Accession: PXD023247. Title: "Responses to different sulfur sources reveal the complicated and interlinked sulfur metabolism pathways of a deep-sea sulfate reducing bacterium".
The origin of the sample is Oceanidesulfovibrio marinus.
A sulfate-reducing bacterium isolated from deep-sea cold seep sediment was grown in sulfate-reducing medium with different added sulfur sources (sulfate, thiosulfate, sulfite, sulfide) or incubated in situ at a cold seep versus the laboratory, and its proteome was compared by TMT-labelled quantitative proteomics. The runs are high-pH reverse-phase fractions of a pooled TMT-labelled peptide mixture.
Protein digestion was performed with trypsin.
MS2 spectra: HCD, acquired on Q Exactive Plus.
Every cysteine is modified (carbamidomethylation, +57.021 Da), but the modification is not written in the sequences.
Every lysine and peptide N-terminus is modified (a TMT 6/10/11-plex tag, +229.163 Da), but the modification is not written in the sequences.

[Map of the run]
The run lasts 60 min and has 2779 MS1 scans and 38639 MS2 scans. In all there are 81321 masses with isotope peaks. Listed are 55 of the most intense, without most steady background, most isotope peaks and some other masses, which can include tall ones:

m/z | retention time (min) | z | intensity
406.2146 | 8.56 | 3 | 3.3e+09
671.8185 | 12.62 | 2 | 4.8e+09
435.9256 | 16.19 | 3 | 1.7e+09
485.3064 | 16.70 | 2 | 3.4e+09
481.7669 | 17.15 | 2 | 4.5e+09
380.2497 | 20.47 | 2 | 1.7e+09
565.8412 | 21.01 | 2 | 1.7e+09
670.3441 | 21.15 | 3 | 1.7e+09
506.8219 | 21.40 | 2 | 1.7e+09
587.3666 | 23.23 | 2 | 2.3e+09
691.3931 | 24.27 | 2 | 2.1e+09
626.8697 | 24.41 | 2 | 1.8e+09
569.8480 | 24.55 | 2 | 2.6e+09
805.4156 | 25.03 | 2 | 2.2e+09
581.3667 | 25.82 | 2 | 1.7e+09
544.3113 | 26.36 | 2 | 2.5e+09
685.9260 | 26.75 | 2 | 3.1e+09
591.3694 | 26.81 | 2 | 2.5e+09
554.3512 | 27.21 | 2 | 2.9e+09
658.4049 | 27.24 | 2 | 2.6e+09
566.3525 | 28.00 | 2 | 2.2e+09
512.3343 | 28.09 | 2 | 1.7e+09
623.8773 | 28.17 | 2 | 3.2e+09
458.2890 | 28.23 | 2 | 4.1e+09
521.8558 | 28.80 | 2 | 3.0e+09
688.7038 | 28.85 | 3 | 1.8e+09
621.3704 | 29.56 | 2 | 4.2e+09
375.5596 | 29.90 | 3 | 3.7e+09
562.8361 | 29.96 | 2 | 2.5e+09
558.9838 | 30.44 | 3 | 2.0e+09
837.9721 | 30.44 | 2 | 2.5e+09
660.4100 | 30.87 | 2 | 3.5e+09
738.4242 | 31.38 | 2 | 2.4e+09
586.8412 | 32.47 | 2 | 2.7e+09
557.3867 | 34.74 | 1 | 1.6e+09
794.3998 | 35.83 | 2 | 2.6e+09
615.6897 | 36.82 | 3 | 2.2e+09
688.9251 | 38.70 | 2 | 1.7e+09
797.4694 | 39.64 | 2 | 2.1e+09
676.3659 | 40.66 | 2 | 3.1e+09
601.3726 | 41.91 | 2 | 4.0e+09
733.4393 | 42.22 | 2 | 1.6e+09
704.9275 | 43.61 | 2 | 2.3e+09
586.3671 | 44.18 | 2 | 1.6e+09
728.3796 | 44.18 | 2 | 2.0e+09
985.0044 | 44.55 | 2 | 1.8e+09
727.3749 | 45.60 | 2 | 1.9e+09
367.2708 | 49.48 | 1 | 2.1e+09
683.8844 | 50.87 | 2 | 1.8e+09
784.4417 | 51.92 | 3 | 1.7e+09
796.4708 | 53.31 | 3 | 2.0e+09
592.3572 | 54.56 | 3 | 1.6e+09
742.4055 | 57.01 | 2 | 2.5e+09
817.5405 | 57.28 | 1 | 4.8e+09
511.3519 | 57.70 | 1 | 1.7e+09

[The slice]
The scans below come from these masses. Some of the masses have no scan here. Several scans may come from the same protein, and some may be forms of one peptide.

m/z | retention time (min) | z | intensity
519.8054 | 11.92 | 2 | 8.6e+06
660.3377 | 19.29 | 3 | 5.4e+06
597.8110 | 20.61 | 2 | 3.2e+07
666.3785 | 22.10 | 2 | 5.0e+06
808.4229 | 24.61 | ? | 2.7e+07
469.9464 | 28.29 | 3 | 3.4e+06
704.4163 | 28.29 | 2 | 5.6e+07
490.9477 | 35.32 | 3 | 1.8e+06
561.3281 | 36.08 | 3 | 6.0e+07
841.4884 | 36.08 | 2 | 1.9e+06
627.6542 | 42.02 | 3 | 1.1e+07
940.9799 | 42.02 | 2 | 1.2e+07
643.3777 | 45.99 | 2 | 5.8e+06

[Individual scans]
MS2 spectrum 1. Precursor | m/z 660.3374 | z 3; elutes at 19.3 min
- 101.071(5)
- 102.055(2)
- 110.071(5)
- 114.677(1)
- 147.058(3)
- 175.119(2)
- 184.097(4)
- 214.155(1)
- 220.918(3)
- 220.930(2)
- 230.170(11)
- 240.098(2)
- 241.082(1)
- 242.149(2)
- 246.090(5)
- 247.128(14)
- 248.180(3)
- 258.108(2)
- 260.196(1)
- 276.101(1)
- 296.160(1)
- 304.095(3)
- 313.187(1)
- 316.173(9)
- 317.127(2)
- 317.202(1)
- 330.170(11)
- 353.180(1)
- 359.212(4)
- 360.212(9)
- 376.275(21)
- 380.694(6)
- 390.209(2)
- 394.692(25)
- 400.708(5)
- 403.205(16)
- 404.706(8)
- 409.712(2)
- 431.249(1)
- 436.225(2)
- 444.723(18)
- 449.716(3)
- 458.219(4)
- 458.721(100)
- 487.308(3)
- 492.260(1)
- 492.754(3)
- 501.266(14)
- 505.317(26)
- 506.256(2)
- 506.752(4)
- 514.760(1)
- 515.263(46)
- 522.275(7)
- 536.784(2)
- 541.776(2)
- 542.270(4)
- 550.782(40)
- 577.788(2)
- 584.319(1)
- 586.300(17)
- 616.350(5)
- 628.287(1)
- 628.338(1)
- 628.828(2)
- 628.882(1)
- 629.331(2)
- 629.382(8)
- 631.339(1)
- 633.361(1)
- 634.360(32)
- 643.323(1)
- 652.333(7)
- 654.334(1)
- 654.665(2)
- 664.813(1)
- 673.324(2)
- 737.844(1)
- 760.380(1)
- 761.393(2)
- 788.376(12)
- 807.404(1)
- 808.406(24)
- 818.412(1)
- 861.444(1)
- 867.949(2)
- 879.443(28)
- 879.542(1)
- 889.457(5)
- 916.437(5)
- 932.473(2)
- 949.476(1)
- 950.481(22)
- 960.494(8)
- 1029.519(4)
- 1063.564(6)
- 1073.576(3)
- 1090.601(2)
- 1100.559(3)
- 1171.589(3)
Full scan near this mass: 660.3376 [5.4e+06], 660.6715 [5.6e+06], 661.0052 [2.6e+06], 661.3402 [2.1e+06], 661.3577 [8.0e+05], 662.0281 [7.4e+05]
Candidate sequences: no reliable match

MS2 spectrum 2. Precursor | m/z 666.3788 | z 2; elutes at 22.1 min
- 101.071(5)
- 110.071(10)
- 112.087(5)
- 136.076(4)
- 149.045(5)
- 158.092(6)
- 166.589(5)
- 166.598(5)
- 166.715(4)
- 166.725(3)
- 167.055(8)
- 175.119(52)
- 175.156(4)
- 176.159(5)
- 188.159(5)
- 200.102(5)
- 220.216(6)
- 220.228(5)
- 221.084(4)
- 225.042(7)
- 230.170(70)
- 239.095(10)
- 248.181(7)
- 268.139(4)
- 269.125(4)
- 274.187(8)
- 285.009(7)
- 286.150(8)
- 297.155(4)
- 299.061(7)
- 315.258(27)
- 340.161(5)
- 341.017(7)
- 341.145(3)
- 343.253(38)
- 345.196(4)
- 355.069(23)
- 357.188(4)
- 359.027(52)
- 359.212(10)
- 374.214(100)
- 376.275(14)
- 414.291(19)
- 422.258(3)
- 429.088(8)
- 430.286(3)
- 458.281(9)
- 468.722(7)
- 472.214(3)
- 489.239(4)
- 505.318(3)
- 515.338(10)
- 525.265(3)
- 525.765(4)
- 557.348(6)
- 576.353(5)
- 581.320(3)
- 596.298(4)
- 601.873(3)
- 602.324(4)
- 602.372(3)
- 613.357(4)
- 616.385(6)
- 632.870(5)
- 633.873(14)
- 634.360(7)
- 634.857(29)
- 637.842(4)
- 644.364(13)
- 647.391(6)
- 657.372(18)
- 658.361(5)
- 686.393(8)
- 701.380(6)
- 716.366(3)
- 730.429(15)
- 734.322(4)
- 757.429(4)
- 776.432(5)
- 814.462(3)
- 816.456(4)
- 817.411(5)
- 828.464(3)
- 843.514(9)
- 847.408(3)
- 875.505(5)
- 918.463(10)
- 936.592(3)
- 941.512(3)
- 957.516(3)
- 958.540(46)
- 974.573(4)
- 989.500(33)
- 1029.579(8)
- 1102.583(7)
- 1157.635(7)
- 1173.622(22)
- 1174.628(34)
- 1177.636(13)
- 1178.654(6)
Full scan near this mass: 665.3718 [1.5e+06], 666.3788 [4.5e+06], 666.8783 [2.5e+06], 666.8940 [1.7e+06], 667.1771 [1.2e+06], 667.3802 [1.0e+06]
Candidate sequences:
1) IATTNLDAQR	high
Peak assignments: {"Imm-Q": 101.071, "Imm-R-NH3": 112.087, "y1-NH3+": 158.092, "y1+": 175.119, "internal AQ": 200.102, "tag ion": 230.170, "y2-NH3+": 286.150, "a1+": 315.258, "b1+": 343.253, "y3-NH3+": 357.188, "y3+": 374.214, "b2+": 414.291, "y4-NH3+": 472.214, "y4+": 489.239, "b3+": 515.338, "y5+": 602.324, "b4+": 616.385, "parent-H2O++": 657.372, "y6+": 716.366, "b5+": 730.429, "y7+": 817.411, "b6+": 843.514, "y8+": 918.463, "b7-NH3+": 941.512, "b7+": 958.540, "y9+": 989.500, "b8+": 1029.579, "b9+": 1157.635}

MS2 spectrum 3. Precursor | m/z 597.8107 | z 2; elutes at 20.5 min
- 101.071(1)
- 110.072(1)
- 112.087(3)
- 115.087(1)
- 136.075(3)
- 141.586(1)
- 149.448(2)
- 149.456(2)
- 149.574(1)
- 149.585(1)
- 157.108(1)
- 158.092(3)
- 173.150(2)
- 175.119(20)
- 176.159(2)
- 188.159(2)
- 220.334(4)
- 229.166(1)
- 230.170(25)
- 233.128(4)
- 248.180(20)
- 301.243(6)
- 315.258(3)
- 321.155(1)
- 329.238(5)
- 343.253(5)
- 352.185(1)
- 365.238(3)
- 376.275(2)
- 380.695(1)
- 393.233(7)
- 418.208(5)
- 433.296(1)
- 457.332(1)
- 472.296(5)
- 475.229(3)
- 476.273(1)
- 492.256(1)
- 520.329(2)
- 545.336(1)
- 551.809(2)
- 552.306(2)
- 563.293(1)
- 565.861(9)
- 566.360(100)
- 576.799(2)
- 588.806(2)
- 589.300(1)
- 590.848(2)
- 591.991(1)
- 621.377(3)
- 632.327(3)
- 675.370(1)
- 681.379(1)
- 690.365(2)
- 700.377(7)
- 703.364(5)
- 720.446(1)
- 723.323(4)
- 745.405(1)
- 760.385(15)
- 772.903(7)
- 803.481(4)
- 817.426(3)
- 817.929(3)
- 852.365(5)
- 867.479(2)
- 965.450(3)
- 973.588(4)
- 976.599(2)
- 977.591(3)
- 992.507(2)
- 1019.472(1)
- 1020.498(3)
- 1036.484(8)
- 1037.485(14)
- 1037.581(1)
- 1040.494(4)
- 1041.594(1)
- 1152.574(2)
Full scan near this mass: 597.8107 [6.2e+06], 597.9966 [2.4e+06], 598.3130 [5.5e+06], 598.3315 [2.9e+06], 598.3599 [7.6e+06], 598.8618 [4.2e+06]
Candidate sequences:
1) LECAGPYR	high
Peak assignments: {"Imm-R-NH3": 112.087, "Imm-Y": 136.075, "y1-H2O+": 157.108, "y1-NH3+": 158.092, "y1+": 175.119, "tag ion": 230.170, "a1+": 315.258, "y2-NH3+": 321.155, "b1+": 343.253, "y3-NH3+": 418.208, "b2+": 472.296, "y4-NH3+": 475.229, "y4+": 492.256, "y5+": 563.293, "parent-H2O++": 588.806, "parent-NH3++": 589.300, "b3+": 632.327, "a4+": 675.370, "b4+": 703.364, "y6+": 723.323, "b5+": 760.385, "y7+": 852.365, "a7+": 992.507, "b7+": 1020.498}
Further peaks fit a co-eluting peptide: VM[Oxidation]VTSGK, charge 2, m/z 598.36; its peaks: y1+ 376.275, y2+ 433.296, b2+ 476.273, y3+ 520.329, y4+ 621.377, y5+ 720.446, y6+ 867.479

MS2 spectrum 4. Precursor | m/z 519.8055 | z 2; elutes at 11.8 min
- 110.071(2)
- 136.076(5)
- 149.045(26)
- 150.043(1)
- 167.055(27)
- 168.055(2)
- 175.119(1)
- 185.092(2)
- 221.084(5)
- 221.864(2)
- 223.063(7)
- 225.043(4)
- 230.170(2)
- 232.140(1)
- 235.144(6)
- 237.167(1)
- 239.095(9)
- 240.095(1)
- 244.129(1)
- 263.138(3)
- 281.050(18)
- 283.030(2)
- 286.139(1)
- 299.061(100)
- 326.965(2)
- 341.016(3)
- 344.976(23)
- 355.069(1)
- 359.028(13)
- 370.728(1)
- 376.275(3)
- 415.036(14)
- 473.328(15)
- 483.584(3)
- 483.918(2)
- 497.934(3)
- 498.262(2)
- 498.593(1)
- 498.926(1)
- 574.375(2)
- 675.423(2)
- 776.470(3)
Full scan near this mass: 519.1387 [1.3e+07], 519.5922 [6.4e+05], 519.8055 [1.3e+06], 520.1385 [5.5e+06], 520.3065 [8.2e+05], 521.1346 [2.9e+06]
Candidate sequences: no peptide assigned

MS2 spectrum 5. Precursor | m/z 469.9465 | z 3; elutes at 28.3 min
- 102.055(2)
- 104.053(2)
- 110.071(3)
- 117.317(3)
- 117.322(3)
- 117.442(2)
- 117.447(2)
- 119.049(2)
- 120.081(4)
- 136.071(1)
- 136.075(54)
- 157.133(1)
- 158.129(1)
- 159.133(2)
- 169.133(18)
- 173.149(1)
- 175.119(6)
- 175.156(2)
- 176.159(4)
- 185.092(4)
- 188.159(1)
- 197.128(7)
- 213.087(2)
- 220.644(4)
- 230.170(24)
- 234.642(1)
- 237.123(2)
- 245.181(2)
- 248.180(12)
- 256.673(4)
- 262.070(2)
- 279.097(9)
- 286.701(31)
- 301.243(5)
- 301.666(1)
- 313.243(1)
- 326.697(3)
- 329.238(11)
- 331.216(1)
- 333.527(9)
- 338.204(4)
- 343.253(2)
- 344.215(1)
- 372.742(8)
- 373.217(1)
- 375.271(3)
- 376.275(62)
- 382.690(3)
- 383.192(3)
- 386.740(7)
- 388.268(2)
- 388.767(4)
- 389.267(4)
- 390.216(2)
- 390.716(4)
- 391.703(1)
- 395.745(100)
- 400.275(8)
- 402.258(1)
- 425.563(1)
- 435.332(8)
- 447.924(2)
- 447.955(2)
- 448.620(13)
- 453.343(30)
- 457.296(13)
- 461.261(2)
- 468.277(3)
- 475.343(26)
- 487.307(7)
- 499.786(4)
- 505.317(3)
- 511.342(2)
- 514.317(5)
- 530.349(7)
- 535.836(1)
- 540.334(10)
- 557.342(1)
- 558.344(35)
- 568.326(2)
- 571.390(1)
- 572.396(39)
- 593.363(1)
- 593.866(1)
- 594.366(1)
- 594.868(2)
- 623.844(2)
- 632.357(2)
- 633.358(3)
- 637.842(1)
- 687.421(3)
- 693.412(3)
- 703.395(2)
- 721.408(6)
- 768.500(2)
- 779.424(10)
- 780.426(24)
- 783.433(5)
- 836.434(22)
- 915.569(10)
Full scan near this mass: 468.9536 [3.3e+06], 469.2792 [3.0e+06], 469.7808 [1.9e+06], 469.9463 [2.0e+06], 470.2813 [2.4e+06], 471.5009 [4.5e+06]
Candidate sequences:
1) VAGTYDPVK	high
Peak assignments: {"Imm-Y": 136.075, "internal PV-CO": 169.133, "internal DP-CO": 185.092, "internal PV": 197.128, "internal DP": 213.087, "tag ion": 230.170, "internal YD": 279.097, "y3++": 286.701, "a1+": 301.243, "b1+": 329.238, "y4++": 344.215, "y1+": 376.275, "b2+": 400.275, "b3+": 457.296, "y2+": 475.343, "a4+": 530.349, "b4-H2O+": 540.334, "b4+": 558.344, "y3+": 572.396, "y4+": 687.421, "a5+": 693.412, "b5-H2O+": 703.395, "b5+": 721.408, "b6+": 836.434}

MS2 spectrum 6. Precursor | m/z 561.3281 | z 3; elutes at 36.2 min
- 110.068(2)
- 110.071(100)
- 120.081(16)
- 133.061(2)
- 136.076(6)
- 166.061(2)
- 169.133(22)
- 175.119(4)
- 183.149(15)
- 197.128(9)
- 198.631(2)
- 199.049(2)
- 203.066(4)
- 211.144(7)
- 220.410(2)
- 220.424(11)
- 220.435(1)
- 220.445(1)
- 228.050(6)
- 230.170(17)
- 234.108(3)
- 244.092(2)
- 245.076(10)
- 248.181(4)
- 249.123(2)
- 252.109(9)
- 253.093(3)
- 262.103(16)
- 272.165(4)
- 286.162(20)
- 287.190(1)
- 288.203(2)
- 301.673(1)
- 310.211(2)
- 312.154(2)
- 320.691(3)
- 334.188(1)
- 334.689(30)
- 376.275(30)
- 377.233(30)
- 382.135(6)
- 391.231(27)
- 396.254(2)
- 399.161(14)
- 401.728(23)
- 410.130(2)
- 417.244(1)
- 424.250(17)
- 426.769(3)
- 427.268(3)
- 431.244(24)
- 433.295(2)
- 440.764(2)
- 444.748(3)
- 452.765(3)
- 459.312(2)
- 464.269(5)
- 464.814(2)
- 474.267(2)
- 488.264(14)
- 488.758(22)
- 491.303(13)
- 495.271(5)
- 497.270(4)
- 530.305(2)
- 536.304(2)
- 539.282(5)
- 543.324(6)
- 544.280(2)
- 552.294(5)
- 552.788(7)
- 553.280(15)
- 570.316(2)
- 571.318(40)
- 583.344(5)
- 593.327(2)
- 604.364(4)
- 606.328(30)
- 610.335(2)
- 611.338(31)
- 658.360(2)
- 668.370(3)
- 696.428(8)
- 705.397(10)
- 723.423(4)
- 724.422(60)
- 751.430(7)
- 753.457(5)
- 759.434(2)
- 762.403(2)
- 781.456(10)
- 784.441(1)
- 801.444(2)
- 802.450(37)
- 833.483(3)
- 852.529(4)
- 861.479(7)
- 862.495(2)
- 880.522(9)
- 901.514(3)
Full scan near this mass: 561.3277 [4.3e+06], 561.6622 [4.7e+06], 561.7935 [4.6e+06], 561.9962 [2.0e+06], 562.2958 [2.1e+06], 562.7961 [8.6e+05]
Candidate sequences:
1) GHFPIVPVDDK	high
Peak assignments: {"Imm-H": 110.071, "Imm-F": 120.081, "internal VP-CO": 169.133, "internal PI-CO": 183.149, "internal VP": 197.128, "internal PI": 211.144, "tag ion": 230.170, "b3++": 286.162, "b1+": 287.190, "internal PIV": 310.211, "internal PVD": 312.154, "b4++": 334.689, "y1+": 376.275, "b5++": 391.231, "a2+": 396.254, "y5++": 401.728, "b2+": 424.250, "b6++": 440.764, "y2+": 491.303, "internal HFPI": 495.271, "a3+": 543.324, "b3+": 571.318, "y3+": 606.328, "b4+": 668.370, "y4+": 705.397, "a5+": 753.457, "b5+": 781.456, "y5-H2O+": 784.441, "y5+": 802.450, "a6+": 852.529, "b6+": 880.522, "y6+": 901.514}

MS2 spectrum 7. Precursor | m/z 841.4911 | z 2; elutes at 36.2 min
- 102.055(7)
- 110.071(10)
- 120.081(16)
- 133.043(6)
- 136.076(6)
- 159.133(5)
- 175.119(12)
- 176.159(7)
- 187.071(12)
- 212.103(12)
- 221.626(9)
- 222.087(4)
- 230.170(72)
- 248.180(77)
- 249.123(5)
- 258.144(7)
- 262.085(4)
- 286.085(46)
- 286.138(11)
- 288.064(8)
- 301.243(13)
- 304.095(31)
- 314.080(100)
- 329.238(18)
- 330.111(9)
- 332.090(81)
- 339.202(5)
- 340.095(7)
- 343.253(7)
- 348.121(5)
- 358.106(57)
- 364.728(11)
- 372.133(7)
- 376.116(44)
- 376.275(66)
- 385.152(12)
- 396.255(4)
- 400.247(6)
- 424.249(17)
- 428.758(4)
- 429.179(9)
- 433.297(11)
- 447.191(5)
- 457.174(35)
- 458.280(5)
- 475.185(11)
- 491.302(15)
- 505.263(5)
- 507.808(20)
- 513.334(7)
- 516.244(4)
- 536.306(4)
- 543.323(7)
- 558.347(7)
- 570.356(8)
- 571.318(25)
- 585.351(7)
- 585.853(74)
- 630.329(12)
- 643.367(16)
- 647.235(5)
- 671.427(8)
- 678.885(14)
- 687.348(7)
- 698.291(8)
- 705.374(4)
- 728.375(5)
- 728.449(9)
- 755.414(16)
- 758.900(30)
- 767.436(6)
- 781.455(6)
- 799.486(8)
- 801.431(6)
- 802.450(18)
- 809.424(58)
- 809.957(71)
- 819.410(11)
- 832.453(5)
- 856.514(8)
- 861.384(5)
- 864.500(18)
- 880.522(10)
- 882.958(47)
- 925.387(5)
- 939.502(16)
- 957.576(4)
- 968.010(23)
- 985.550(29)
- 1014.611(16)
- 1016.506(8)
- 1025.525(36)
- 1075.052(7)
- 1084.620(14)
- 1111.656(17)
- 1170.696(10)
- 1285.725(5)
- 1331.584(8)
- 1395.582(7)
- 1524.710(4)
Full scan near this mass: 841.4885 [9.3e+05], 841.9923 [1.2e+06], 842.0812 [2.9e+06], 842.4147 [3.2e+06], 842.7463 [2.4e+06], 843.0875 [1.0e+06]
Same neutral mass as scan 6, at another charge and at about the same time. Recurring here: that scan's b2+, b3+, b5+, b6+, y1+, y2+ and y5+.
Candidate sequences:
1) GHFPIVPVDDK	fairly high
Peak assignments: {"Imm-H": 110.071, "Imm-F": 120.081, "tag ion": 230.170, "y1+": 376.275, "a2+": 396.255, "b2+": 424.249, "y2+": 491.302, "y7++": 507.808, "a3+": 543.323, "b3+": 571.318, "b5+": 781.455, "y5+": 802.450, "b6+": 880.522, "y7+": 1014.611, "y8+": 1111.656}

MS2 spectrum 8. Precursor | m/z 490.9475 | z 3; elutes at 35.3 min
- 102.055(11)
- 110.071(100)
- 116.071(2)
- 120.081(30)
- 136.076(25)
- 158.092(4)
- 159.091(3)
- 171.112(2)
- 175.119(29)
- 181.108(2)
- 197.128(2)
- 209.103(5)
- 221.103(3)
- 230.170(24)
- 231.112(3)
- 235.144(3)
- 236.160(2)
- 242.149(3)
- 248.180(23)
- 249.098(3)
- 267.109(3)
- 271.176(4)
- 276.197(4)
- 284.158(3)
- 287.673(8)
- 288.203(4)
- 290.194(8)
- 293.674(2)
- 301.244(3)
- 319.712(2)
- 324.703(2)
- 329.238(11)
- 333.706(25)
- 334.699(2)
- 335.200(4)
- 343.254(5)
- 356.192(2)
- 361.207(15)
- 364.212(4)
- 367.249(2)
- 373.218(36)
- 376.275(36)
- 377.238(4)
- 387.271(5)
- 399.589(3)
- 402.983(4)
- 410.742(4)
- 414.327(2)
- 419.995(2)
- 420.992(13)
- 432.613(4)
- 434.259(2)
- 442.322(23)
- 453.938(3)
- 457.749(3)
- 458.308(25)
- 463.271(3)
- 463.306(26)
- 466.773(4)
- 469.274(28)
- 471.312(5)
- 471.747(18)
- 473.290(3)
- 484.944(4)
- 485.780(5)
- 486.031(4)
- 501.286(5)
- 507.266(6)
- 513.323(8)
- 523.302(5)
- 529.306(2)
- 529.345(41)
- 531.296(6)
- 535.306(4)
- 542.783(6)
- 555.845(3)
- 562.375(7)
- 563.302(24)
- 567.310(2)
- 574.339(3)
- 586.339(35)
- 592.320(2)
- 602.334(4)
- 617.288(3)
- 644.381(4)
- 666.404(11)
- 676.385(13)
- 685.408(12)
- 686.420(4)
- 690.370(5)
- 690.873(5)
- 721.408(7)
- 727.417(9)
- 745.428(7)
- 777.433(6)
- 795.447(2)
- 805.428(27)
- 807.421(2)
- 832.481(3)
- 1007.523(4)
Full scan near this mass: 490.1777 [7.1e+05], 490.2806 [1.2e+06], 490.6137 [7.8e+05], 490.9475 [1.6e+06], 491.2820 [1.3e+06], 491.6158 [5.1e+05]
Candidate sequences:
1) FGELEHAAVLR	high
Peak assignments: {"Imm-E": 102.055, "Imm-H": 110.071, "Imm-F": 120.081, "y1-NH3+": 158.092, "internal AV": 171.112, "y1+": 175.119, "internal HA-CO": 181.108, "internal HA": 209.103, "tag ion": 230.170, "internal AAV": 242.149, "internal EH-H2O": 249.098, "internal EH": 267.109, "y2-NH3+": 271.176, "y2+": 288.203, "y6++": 333.706, "b1+": 377.238, "y3+": 387.271, "b2+": 434.259, "y4+": 458.308, "b6++": 471.747, "parent-H2O+++": 484.944, "b7++": 507.266, "y5+": 529.345, "a3+": 535.306, "b8++": 542.783, "b3+": 563.302, "b9++": 592.320, "y6+": 666.404, "b4+": 676.385, "y7-H2O+": 777.433, "y7+": 795.447, "b5+": 805.428}

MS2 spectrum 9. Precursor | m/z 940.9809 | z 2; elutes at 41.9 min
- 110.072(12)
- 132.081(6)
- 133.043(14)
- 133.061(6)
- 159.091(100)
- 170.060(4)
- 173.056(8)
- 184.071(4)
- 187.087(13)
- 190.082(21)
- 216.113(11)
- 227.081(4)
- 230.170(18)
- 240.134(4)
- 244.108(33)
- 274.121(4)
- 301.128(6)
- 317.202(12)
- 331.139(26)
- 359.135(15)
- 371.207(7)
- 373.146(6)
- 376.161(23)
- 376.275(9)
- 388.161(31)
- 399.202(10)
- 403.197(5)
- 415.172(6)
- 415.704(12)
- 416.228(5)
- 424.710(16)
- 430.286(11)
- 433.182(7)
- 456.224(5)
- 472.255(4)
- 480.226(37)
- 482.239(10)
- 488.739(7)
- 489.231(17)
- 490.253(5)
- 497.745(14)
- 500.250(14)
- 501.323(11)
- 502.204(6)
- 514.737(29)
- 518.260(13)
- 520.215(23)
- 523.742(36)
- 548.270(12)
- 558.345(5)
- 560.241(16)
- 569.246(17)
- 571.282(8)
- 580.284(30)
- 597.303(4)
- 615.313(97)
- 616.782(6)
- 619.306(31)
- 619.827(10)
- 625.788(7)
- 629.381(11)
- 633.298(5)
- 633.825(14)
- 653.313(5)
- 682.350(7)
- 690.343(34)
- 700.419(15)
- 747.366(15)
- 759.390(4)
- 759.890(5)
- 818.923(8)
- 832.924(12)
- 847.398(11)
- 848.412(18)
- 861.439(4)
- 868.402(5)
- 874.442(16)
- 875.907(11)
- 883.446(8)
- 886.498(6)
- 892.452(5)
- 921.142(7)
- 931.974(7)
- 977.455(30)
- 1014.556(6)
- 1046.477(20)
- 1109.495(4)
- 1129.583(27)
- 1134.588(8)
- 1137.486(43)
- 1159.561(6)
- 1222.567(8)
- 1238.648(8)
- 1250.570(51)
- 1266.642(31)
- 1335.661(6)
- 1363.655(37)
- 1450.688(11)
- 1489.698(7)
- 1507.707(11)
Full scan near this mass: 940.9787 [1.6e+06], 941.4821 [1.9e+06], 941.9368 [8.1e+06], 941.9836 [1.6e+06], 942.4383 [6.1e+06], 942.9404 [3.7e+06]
Candidate sequences:
1) SLAGAAWQDHPPGFTP	high
Peak assignments: {"Imm-H": 110.072, "Imm-W": 159.091, "tag ion": 230.170, "b1+": 317.202, "internal PPGF": 399.202, "y4-H2O+": 403.197, "b2+": 430.286, "y9-H2O++": 489.231, "y5-H2O+": 500.250, "b3+": 501.323, "y5+": 518.260, "b4+": 558.345, "y6-H2O+": 597.303, "y6+": 615.313, "b5+": 629.381, "b10++": 633.825, "b11++": 682.350, "b6+": 700.419, "b13++": 759.390, "b13++ iso1": 759.890, "b14++": 832.924, "b15-H2O++": 874.442, "b15++": 883.446, "b7+": 886.498, "parent-H2O++": 931.974, "y9-H2O+": 977.455, "b8+": 1014.556, "b9+": 1129.583, "a10+": 1238.648, "b10+": 1266.642}

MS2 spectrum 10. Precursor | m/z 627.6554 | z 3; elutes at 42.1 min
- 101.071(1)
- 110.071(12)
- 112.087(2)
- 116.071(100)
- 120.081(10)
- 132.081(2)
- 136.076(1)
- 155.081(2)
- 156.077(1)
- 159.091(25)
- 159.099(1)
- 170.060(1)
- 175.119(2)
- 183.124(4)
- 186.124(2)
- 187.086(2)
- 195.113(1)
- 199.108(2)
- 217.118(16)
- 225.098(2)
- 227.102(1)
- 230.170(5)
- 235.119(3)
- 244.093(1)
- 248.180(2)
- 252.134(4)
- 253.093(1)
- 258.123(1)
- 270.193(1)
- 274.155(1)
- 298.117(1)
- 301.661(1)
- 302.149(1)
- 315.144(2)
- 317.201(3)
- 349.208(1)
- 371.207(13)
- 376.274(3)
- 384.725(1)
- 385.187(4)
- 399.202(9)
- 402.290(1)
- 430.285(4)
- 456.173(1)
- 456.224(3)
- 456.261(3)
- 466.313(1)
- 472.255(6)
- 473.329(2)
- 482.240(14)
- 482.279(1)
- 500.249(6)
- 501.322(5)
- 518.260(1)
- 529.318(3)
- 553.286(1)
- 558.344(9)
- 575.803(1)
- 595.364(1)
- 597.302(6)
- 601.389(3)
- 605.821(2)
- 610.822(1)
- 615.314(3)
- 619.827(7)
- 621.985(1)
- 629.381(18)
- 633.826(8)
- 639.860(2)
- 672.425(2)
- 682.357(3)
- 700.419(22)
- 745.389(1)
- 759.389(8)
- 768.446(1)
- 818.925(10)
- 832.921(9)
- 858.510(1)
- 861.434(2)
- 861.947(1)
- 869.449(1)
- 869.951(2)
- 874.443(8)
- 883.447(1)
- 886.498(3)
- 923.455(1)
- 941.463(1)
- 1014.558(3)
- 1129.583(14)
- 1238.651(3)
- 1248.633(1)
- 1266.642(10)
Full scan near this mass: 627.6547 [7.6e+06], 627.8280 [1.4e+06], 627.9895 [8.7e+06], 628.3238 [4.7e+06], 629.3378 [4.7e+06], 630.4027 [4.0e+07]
The same neutral mass as scan 9, at another charge and at about the same time. Recurring here: scan 9's b10+, b10++, b11++, b13++, b14++, b15++, y5+ and y6+.
Candidate sequences:
1) SLAGAAWQDHPPGFTP	high
Peak assignments: {"Imm-Q": 101.071, "Imm-H": 110.071, "y1+": 116.071, "Imm-F": 120.081, "internal PG": 155.081, "Imm-W": 159.091, "internal PP": 195.113, "y2-H2O+": 199.108, "y2+": 217.118, "internal DH-CO": 225.098, "tag ion": 230.170, "internal HP": 235.119, "internal QD": 244.093, "internal PPG": 252.134, "internal DH": 253.093, "internal AW": 258.123, "internal PGF": 302.149, "internal WQ": 315.144, "b1+": 317.201, "internal PPGF": 399.202, "a2+": 402.290, "b2+": 430.285, "a3+": 473.329, "y5-H2O+": 500.249, "b3+": 501.322, "y5+": 518.260, "b4+": 558.344, "y6-H2O+": 597.302, "a5+": 601.389, "y6+": 615.314, "parent-NH3+++": 621.985, "b5+": 629.381, "b10++": 633.826, "a6+": 672.425, "b11++": 682.357, "b6+": 700.419, "b13++": 759.389, "b14++": 832.921, "b15-H2O++": 874.443, "b15++": 883.447, "b7+": 886.498, "b8+": 1014.558, "b9+": 1129.583, "a10+": 1238.651, "b10-H2O+": 1248.633, "b10+": 1266.642}

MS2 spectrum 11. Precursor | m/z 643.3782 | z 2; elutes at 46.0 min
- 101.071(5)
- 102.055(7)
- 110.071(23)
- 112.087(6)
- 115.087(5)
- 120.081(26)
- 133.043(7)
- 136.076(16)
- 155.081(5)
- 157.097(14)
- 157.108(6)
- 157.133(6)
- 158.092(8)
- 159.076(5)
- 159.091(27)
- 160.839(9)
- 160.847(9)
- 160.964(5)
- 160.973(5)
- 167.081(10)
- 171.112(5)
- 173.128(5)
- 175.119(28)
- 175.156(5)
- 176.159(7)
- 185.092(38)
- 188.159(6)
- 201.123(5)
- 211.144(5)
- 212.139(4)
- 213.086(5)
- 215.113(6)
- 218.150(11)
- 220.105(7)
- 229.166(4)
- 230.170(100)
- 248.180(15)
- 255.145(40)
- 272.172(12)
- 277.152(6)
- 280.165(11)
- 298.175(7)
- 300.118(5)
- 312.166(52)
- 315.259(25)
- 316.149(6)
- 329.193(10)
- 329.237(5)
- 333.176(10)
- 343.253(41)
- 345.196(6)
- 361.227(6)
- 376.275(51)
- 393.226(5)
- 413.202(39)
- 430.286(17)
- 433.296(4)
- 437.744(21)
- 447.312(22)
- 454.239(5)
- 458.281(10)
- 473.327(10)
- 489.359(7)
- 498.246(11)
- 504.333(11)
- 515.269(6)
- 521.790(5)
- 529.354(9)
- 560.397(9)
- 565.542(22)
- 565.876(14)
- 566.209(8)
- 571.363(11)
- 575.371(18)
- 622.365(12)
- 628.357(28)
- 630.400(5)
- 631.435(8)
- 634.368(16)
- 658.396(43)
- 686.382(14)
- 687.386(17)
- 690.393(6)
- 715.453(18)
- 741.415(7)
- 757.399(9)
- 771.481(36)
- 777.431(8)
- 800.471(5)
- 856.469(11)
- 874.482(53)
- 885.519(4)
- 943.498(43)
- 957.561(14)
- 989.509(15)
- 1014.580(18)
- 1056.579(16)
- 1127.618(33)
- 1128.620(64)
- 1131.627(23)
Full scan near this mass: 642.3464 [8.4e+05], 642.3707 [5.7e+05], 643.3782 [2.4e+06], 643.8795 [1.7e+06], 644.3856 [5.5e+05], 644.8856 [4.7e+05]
Candidate sequences:
1) LSVELWGPR	high
Peak assignments: {"Imm-E": 102.055, "Imm-R-NH3": 112.087, "y1-H2O+": 157.108, "y1-NH3+": 158.092, "Imm-W": 159.091, "y1+": 175.119, "tag ion": 230.170, "y2-NH3+": 255.145, "y2+": 272.172, "y3-NH3+": 312.166, "a1+": 315.259, "internal SVE": 316.149, "y3+": 329.193, "b1+": 343.253, "b2+": 430.286, "y4-NH3+": 498.246, "y4+": 515.269, "b3+": 529.354, "y5+": 628.357, "a4+": 630.400, "parent-H2O++": 634.368, "b4+": 658.396, "y6+": 757.399, "b5+": 771.481, "y7+": 856.469, "y8+": 943.498, "b6+": 957.561, "b7+": 1014.580}

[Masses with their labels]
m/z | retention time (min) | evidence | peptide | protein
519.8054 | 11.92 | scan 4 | not assigned | -
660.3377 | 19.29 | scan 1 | not assigned | -
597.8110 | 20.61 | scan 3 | LECAGPYR | ABC-type transport auxiliary lipoprotein component domain-containing protein (A0ABX6NHB8)
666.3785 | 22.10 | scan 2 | IATTNLDAQR | PNPLA domain-containing protein (A0ABX6NDT2)
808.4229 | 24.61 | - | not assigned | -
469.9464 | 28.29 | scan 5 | VAGTYDPVK | PNPLA domain-containing protein (A0ABX6NDT2)
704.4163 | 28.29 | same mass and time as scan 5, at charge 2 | VAGTYDPVK | PNPLA domain-containing protein (A0ABX6NDT2)
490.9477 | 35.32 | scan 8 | FGELEHAAVLR | ABC-type transport auxiliary lipoprotein component domain-containing protein (A0ABX6NHB8)
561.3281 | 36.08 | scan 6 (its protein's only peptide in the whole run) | GHFPIVPVDDK | Uncharacterized protein (A0A6P1ZFB2) (rests on one peptide)
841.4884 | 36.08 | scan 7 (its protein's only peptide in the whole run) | GHFPIVPVDDK | Uncharacterized protein (A0A6P1ZFB2) (rests on one peptide)
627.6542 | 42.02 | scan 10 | SLAGAAWQDHPPGFTP | PNPLA domain-containing protein (A0ABX6NDT2)
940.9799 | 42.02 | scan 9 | SLAGAAWQDHPPGFTP | PNPLA domain-containing protein (A0ABX6NDT2)
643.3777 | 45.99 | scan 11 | LSVELWGPR | ABC-type transport auxiliary lipoprotein component domain-containing protein (A0ABX6NHB8)

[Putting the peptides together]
- Scans 2, 5, 9 and 10: 3 peptides of PNPLA domain-containing protein (E8L03_05415, A0ABX6NDT2). These scans cover residues 209-218, 312-320 and 390-405 of its 405 residues.
- Scans 3, 8 and 11: 3 peptides of ABC-type transport auxiliary lipoprotein component domain-containing protein (E8L03_14350, A0ABX6NHB8). These scans cover residues 115-122, 128-138 and 158-166 of its 218 residues.